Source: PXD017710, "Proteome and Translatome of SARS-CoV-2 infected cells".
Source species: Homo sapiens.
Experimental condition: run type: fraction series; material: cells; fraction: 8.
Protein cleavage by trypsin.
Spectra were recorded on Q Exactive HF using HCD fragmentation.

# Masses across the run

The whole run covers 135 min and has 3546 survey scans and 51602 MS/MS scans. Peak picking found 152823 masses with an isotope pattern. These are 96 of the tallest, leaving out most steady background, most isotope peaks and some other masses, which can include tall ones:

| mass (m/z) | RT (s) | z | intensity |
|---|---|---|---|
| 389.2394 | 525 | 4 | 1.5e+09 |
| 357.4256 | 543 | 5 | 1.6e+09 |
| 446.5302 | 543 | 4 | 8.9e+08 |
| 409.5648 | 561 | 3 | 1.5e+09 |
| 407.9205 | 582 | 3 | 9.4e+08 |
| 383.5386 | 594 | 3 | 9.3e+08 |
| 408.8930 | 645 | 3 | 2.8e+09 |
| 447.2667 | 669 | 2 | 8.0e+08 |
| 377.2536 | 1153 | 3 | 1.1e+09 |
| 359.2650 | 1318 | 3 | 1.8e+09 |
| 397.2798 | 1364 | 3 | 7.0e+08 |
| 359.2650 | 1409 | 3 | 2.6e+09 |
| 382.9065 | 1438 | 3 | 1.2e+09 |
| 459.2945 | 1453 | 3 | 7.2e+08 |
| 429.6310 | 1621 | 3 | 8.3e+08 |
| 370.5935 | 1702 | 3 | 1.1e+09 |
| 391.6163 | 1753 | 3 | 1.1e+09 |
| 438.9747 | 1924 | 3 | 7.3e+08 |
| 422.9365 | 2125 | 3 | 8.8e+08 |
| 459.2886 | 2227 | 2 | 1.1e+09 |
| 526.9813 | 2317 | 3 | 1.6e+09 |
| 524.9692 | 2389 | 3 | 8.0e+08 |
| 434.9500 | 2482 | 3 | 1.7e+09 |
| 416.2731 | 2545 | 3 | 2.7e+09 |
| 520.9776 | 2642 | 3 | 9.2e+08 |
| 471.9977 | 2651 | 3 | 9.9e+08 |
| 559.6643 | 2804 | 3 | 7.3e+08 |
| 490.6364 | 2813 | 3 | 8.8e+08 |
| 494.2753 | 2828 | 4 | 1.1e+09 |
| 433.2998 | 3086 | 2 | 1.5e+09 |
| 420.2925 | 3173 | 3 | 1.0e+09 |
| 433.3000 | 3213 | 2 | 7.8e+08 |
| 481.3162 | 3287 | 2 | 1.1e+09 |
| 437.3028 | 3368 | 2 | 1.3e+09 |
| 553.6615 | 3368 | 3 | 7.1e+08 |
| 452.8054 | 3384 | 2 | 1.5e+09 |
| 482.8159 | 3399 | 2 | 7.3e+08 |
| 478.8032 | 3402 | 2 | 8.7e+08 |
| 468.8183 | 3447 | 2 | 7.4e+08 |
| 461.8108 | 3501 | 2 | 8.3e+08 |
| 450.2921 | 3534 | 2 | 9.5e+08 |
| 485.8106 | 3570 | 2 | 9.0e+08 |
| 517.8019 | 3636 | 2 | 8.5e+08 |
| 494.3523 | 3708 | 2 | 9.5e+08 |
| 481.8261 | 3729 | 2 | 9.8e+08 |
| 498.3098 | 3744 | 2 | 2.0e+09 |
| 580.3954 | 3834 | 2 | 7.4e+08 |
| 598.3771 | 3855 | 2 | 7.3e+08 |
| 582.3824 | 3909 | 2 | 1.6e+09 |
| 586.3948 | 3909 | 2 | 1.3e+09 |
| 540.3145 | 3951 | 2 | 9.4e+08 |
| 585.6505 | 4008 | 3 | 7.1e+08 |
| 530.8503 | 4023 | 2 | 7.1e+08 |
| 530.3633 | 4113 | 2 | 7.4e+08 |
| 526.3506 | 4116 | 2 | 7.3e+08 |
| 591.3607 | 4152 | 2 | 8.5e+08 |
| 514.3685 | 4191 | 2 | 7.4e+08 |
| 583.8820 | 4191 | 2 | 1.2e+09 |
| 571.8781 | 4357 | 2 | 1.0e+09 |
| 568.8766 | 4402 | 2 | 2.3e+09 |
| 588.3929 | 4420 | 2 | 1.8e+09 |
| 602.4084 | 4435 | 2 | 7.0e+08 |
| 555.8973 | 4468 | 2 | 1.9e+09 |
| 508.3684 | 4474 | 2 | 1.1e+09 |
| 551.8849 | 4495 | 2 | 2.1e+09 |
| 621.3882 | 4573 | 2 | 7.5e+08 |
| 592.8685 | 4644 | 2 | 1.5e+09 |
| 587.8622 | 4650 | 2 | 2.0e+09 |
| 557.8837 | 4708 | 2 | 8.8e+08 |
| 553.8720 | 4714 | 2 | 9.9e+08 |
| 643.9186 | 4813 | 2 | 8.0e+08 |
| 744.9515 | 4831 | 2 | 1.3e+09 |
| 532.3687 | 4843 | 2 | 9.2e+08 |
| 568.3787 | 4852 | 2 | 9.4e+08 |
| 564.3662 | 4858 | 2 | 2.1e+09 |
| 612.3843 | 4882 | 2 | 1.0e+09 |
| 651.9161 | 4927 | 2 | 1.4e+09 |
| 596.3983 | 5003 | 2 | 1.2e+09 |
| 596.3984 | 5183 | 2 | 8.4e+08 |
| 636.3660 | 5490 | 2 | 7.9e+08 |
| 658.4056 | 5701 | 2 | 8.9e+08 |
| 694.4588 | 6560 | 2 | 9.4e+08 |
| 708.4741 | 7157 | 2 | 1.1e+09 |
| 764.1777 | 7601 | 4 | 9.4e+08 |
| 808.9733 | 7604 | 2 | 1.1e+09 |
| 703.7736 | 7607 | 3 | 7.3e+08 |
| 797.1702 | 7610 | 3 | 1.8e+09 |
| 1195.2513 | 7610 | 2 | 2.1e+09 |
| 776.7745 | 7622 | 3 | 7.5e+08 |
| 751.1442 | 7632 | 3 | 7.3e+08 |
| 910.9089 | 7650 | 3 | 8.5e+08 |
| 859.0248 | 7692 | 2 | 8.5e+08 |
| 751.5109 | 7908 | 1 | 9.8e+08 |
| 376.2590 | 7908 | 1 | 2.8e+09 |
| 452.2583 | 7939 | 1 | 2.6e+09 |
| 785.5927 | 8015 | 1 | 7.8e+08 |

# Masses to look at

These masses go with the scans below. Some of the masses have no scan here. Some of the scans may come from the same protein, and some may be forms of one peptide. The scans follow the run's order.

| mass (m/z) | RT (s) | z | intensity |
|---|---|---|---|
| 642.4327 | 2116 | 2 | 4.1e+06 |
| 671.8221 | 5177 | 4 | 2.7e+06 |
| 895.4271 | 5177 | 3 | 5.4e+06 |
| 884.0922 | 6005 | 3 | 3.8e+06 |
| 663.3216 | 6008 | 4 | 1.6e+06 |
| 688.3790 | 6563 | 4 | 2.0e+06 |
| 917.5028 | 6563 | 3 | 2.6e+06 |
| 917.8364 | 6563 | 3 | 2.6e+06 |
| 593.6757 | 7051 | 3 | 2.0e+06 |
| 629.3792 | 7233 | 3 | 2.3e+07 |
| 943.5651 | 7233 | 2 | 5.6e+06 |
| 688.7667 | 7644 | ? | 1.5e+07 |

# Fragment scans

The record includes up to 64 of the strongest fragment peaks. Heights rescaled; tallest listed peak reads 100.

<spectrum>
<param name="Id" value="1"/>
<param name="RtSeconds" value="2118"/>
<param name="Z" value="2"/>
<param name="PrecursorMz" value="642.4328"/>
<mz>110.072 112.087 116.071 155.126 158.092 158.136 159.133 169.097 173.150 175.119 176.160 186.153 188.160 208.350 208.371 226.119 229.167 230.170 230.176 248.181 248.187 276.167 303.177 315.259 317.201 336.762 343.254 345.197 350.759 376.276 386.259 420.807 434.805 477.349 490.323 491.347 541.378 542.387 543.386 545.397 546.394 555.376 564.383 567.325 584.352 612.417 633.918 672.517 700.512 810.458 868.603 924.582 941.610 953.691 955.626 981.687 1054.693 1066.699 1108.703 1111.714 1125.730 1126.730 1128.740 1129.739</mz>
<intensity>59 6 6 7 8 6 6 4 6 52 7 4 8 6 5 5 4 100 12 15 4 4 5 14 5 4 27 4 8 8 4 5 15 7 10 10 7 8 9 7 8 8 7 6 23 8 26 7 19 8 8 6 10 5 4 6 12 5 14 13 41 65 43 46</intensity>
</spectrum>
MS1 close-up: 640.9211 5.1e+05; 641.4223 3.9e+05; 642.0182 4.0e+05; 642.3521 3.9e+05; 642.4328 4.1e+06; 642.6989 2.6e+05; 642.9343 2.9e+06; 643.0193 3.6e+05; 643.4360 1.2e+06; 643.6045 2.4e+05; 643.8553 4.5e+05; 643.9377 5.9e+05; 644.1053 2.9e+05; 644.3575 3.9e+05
Shortlist: {"[+229.1629]-LK[+229.1629]PALQR": 0.80, "[+229.1629]-IK[+229.1629]PALQR": 0.15}
The sequence fits with Ile and with Leu.
Fragment matches (first sequence): {"112.087": "imm R-NH3", "158.092": "y1-NH3+", "175.119": "y1+", "230.170": "whole tag", "303.177": "y2+", "315.259": "a1+", "343.254": "b1+", "434.805": "b4++", "491.347": "b5++", "555.376": "b6++", "567.325": "y5-NH3+", "584.352": "y5+", "633.918": "precursor-NH3++", "672.517": "a2+", "700.512": "b2+", "868.603": "b4+", "924.582": "y6-NH3+", "941.610": "y6+", "953.691": "a5+", "981.687": "b5+"}

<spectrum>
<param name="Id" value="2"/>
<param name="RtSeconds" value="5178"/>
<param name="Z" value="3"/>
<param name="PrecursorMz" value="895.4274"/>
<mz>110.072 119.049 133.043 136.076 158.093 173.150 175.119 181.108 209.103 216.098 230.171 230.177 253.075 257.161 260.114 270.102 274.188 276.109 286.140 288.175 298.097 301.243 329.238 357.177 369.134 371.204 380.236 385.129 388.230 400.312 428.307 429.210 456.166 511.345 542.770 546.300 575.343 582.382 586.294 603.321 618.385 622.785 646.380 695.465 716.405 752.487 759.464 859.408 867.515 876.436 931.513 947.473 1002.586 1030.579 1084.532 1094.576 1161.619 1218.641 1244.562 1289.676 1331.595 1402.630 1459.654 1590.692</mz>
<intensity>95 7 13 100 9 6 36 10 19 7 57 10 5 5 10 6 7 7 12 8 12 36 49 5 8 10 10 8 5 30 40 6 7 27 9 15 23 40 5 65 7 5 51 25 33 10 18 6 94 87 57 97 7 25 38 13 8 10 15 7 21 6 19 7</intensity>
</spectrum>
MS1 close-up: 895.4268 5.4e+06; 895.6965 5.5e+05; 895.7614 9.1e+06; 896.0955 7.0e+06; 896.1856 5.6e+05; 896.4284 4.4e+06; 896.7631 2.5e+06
Shortlist: {"[+229.1629]-VVM[+15.9949]ALGDYMGASC[+57.0215]HAC[+57.0215]IGGTNVR": 0.99}
Fragment matches: {"110.072": "imm H", "133.043": "imm C(cam)", "136.076": "imm Y", "158.093": "y1-NH3+", "175.119": "y1+", "181.108": "internal-HA-CO", "209.103": "internal-HA", "216.098": "internal-TN", "230.171": "whole tag", "257.161": "y2-NH3+", "270.102": "internal-C[+57.0215]H-CO", "274.188": "y2+", "286.140": "internal-LGD", "298.097": "internal-C[+57.0215]H", "301.243": "a1+", "329.238": "b1+", "357.177": "internal-ALGD", "369.134": "internal-C[+57.0215]HA", "371.204": "y3-NH3+", "385.129": "internal-SC[+57.0215]H", "388.230": "y3+", "400.312": "a2+", "428.307": "b2+", "456.166": "internal-ASC[+57.0215]H", "511.345": "b3-CH4SO+", "542.770": "y10++", "546.300": "y5+", "575.343": "b3+", "582.382": "b4-CH4SO+", "586.294": "y6-NH3+", "603.321": "y6+", "618.385": "a4+", "622.785": "y11++", "646.380": "b4+", "695.465": "b5-CH4SO+", "716.405": "y7+", "752.487": "b6-CH4SO+", "759.464": "b5+", "859.408": "y8-NH3+", "867.515": "b7-CH4SO+", "876.436": "y8+", "931.513": "b7+", "947.473": "y9+", "1030.579": "b8-CH4SO+", "1084.532": "y10+", "1094.576": "b8+", "1161.619": "b9-CH4SO+", "1218.641": "b10-CH4SO+", "1244.562": "y11+", "1289.676": "b11-CH4SO+", "1331.595": "y12+", "1402.630": "y13+", "1459.654": "y14+", "1590.692": "y15+"}

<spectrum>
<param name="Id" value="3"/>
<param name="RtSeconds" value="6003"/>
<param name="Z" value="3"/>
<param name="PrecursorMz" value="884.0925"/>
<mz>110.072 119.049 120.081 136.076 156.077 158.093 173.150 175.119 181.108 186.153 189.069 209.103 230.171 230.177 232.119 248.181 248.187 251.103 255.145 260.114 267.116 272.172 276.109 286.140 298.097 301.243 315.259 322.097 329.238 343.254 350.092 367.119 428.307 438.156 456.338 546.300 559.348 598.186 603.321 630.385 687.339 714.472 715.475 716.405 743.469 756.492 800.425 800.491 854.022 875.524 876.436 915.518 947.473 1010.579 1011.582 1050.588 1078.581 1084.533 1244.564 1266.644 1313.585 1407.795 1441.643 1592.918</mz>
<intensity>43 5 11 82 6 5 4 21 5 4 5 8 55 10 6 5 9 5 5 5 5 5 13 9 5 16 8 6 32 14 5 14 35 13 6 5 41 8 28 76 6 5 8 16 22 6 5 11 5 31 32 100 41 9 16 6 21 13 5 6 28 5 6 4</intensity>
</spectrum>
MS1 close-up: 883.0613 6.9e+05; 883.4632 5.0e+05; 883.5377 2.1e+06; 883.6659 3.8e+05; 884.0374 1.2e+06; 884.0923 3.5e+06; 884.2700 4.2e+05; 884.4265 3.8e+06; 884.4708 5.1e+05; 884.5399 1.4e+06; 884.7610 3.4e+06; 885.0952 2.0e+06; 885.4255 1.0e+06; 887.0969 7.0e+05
Compared with scan 2, the neutral mass is about 34.00 Da lighter. The peaks in common include scan 2's y1+, y5+, y6+, y7+, y8+, y9+, y10+ and y11+.
Shortlist: {"[+229.1629]-VVMALGDYMGAS[-18.0106]C[+57.0215]HAC[+57.0215]IGGTNVR": 0.90}
Fragment matches: {"110.072": "imm H", "136.076": "imm Y", "158.093": "y1-NH3+", "175.119": "y1+", "181.108": "internal-HA-CO", "189.069": "internal-MG", "209.103": "internal-HA", "230.171": "whole tag", "286.140": "internal-LGD", "298.097": "internal-C[+57.0215]H", "301.243": "a1+", "329.238": "b1+", "367.119": "internal-S[-18.0106]C[+57.0215]H", "428.307": "b2+", "438.156": "internal-AS[-18.0106]C[+57.0215]H", "546.300": "y5+", "559.348": "b3+", "603.321": "y6+", "630.385": "b4+", "715.475": "a5+", "716.405": "y7+", "743.469": "b5+", "800.491": "b6+", "876.436": "y8+", "915.518": "b7+", "947.473": "y9+", "1050.588": "a8+", "1078.581": "b8+", "1084.533": "y10+", "1244.564": "y11+", "1266.644": "b10+", "1313.585": "y12+", "1441.643": "y14+"}

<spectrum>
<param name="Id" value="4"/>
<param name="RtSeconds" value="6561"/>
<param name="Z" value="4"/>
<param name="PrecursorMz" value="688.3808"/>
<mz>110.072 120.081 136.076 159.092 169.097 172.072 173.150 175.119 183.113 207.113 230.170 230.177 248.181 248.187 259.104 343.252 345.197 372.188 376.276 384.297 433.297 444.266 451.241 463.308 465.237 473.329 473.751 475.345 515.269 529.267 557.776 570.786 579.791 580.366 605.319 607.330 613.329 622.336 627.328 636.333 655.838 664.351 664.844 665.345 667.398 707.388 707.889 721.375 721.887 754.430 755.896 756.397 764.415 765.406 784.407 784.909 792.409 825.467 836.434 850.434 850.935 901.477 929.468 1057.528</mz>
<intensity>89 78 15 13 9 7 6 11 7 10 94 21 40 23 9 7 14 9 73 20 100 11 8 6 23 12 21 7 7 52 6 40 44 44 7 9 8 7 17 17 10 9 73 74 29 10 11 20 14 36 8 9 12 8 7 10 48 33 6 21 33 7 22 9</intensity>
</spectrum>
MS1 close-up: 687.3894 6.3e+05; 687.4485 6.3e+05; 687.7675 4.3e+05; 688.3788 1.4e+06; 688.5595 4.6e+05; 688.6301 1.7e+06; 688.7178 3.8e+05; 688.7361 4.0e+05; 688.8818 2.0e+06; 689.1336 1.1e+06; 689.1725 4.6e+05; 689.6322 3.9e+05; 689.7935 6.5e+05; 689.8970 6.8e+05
Shortlist: {"[+229.1629]-DVYGGAHQTLGLSGNLIASSFGK[+229.1629]": 0.99}
Fragment matches: {"110.072": "imm H", "120.081": "imm F", "136.076": "imm Y", "172.072": "internal-GN", "230.170": "whole tag", "259.104": "internal-SGN", "345.197": "b1+", "372.188": "internal-LSGN", "376.276": "y1+", "433.297": "y2+", "444.266": "b2+", "465.237": "b7++", "529.267": "b8++", "570.786": "b9-H2O++", "579.791": "b9++", "580.366": "y3+", "607.330": "b3+", "627.328": "b10-H2O++", "636.333": "b10++", "655.838": "b11-H2O++", "664.351": "b4+", "664.844": "b11++", "665.345": "b11++ iso1", "667.398": "y4+", "721.375": "b5+", "754.430": "y5+", "755.896": "b13-H2O++", "756.397": "b13-H2O++ iso1", "764.415": "a6+", "784.407": "b14-H2O++", "784.909": "b14-H2O++ iso1", "792.409": "b6+", "825.467": "y6+", "850.434": "b15++", "850.935": "b15++ iso1", "901.477": "a7+", "929.468": "b7+", "1057.528": "b8+"}

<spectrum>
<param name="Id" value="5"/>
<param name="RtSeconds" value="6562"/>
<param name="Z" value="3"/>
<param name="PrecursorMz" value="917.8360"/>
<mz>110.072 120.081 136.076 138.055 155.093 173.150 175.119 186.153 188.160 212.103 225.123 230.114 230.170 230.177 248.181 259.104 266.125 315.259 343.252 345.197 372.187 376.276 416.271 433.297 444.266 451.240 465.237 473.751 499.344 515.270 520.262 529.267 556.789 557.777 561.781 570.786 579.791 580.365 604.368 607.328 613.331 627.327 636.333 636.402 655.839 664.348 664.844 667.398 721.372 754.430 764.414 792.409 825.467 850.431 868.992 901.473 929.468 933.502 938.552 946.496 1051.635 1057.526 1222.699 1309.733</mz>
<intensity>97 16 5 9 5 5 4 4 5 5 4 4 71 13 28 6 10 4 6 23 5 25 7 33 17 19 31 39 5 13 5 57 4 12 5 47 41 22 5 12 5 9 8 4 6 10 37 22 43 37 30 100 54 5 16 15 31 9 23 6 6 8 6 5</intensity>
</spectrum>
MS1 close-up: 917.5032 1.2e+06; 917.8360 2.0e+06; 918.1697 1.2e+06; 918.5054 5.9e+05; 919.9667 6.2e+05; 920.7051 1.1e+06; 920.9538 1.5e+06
Shortlist: {"[+229.1629]-DVYGGAHQTLGLSGNLIASSFGK[+229.1629] with an M+1 precursor": 0.99}
Fragment matches: {"110.072": "imm H", "120.081": "imm F", "136.076": "imm Y", "212.103": "internal-QT-H2O", "230.114": "internal-QT", "230.170": "whole tag", "259.104": "internal-SGN", "266.125": "internal-HQ", "345.197": "b1+", "372.187": "internal-LSGN", "376.276": "y1+", "416.271": "a2+", "433.297": "y2+", "444.266": "b2+", "465.237": "b7++", "520.262": "b8-H2O++", "529.267": "b8++", "570.786": "b9-H2O++", "579.791": "b9++", "580.365": "y3+", "607.328": "b3+", "627.327": "b10-H2O++", "636.333": "b10++", "655.839": "b11-H2O++", "664.348": "b4+", "664.844": "b11++", "667.398": "y4+", "721.372": "b5+", "754.430": "y5+", "764.414": "a6+", "792.409": "b6+", "825.467": "y6+", "850.431": "b15++", "901.473": "a7+", "929.468": "b7+", "938.552": "y7+", "1051.635": "y8+", "1057.526": "b8+", "1222.699": "y10+", "1309.733": "y11+"}

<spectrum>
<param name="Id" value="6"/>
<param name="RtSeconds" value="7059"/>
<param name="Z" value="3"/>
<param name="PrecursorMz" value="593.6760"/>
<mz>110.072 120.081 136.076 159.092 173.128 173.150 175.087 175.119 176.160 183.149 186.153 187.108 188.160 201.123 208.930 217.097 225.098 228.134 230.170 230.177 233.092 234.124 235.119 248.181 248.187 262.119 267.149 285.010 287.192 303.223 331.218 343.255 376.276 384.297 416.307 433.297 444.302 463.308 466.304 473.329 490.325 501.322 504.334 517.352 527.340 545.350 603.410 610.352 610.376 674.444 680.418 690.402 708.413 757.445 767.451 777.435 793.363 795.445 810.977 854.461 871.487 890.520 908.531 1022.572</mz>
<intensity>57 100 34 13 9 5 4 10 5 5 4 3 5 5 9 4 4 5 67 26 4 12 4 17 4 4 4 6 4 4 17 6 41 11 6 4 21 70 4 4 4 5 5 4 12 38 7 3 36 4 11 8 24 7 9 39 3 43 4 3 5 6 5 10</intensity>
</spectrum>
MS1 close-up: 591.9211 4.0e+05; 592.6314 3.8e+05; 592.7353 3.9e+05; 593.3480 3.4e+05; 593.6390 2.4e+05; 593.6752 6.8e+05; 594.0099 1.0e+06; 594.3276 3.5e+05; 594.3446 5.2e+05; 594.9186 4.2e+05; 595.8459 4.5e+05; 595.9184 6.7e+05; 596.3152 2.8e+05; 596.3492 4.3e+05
Shortlist: {"[+229.1629]-TITYSINFFSK[+229.1629]": 0.99}
Fragment matches: {"120.081": "imm F", "136.076": "imm Y", "173.128": "internal-SI-CO", "201.123": "internal-SI", "228.134": "internal-IN", "230.170": "whole tag", "234.124": "internal-NF-CO", "262.119": "internal-NF", "303.223": "a1+", "331.218": "b1+", "376.276": "y1+", "416.307": "a2+", "444.302": "b2+", "463.308": "y2+", "517.352": "a3+", "527.340": "b3-H2O+", "545.350": "b3+", "610.376": "y3+", "680.418": "a4+", "690.402": "b4-H2O+", "708.413": "b4+", "757.445": "y4+", "767.451": "a5+", "777.435": "b5-H2O+", "795.445": "b5+", "854.461": "y5-NH3+", "871.487": "y5+", "890.520": "b6-H2O+", "908.531": "b6+", "1022.572": "b7+"}

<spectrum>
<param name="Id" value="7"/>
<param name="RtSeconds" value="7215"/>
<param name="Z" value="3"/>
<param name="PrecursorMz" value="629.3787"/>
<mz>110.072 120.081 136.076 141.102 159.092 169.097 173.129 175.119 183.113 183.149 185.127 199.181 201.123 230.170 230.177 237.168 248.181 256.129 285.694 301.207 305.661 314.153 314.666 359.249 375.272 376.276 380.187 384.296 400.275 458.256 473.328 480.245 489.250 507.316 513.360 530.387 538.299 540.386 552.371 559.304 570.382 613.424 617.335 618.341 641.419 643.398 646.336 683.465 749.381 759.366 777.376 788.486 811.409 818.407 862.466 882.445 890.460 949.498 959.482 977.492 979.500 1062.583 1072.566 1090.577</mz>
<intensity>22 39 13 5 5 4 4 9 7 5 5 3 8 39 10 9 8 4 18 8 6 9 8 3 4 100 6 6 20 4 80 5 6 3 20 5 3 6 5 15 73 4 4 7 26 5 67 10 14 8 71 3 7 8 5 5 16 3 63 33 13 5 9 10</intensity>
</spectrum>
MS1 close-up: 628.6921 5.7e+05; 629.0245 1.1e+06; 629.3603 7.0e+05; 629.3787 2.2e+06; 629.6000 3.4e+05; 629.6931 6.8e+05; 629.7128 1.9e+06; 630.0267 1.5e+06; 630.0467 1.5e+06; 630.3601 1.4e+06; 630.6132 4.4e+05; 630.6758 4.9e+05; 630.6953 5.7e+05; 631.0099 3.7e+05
Shortlist: {"[+229.1629]-GNGTSMISLIIPPK[+229.1629]": 0.99}
Fragment matches: {"173.129": "internal-IS-CO", "183.113": "internal-IS-H2O", "201.123": "internal-IS", "230.170": "whole tag", "237.168": "y2++", "285.694": "y3++", "359.249": "y1-NH3+", "376.276": "y1+", "458.256": "b3+", "473.328": "y2+", "552.371": "y3-H2O+", "559.304": "b4+", "570.382": "y3+", "618.341": "a5+", "646.336": "b5+", "683.465": "y4+", "749.381": "a6+", "759.366": "b6-H2O+", "777.376": "b6+", "862.466": "a7+", "890.460": "b7+", "949.498": "a8+", "959.482": "b8-H2O+", "977.492": "b8+", "1062.583": "a9+", "1072.566": "b9-H2O+", "1090.577": "b9+"}

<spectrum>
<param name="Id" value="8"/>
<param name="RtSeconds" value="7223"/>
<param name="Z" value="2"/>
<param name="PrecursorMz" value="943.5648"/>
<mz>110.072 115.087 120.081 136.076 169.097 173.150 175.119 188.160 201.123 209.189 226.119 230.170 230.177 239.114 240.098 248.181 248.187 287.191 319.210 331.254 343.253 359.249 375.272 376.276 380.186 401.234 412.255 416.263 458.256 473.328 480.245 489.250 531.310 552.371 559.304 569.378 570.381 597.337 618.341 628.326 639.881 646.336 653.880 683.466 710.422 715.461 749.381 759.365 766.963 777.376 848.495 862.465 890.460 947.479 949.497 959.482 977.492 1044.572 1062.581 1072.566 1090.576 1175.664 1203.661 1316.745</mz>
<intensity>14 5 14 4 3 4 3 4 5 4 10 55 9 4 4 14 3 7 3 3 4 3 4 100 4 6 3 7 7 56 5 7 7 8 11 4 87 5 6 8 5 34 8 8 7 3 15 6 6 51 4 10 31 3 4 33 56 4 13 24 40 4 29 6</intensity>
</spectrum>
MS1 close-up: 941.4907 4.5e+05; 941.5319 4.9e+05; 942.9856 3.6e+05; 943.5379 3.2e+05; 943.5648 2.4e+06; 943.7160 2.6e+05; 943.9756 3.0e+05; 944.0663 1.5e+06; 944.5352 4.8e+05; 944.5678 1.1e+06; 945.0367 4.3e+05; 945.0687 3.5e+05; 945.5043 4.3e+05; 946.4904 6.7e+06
The same neutral mass as scan 7, at another charge and at about the same time. Recurring here: scan 7's b6+, b7+, b8+, b9+, y1+, y2+, y3+ and y4+.
Shortlist: {"[+229.1629]-GNGTSMISLIIPPK[+229.1629]": 0.99}
Fragment matches: {"201.123": "internal-IS", "230.170": "whole tag", "287.191": "b1+", "359.249": "y1-NH3+", "376.276": "y1+", "401.234": "b2+", "458.256": "b3+", "473.328": "y2+", "531.310": "a4+", "552.371": "y3-H2O+", "559.304": "b4+", "570.381": "y3+", "618.341": "a5+", "628.326": "b5-H2O+", "646.336": "b5+", "683.466": "y4+", "749.381": "a6+", "759.365": "b6-H2O+", "777.376": "b6+", "862.465": "a7+", "890.460": "b7+", "949.497": "a8+", "959.482": "b8-H2O+", "977.492": "b8+", "1062.581": "a9+", "1072.566": "b9-H2O+", "1090.576": "b9+", "1175.664": "a10+", "1203.661": "b10+", "1316.745": "b11+"}

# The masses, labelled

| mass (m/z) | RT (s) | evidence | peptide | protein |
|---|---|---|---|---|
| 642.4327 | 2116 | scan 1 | [+229.1629]-LK[+229.1629]PALQR (I or L uncertain) | RETREG3 (or a close relative) |
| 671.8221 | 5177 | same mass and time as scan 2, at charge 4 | [+229.1629]-VVM[+15.9949]ALGDYMGASC[+57.0215]HAC[+57.0215]IGGTNVR | EIF4A1 |
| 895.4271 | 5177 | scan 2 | [+229.1629]-VVM[+15.9949]ALGDYMGASC[+57.0215]HAC[+57.0215]IGGTNVR | EIF4A1 |
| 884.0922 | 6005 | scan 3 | [+229.1629]-VVMALGDYMGAS[-18.0106]C[+57.0215]HAC[+57.0215]IGGTNVR | EIF4A1 |
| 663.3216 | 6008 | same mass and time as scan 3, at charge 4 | [+229.1629]-VVMALGDYMGAS[-18.0106]C[+57.0215]HAC[+57.0215]IGGTNVR | EIF4A1 |
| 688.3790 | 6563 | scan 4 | [+229.1629]-DVYGGAHQTLGLSGNLIASSFGK[+229.1629] | PANK4 |
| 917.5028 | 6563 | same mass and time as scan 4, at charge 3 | [+229.1629]-DVYGGAHQTLGLSGNLIASSFGK[+229.1629] | PANK4 |
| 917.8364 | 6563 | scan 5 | [+229.1629]-DVYGGAHQTLGLSGNLIASSFGK[+229.1629] with an M+1 precursor | PANK4 |
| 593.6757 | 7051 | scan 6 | [+229.1629]-TITYSINFFSK[+229.1629] | PANK4 |
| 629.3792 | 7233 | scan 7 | [+229.1629]-GNGTSMISLIIPPK[+229.1629] | ETF1 |
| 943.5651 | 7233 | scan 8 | [+229.1629]-GNGTSMISLIIPPK[+229.1629] | ETF1 |
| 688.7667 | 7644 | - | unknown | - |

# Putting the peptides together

- Scans 4, 5 and 6: 2 peptides of 4'-phosphopantetheine phosphatase (PANK4, Q9NVE7). These scans cover residues 256-278 and 335-345 of its 773 residues.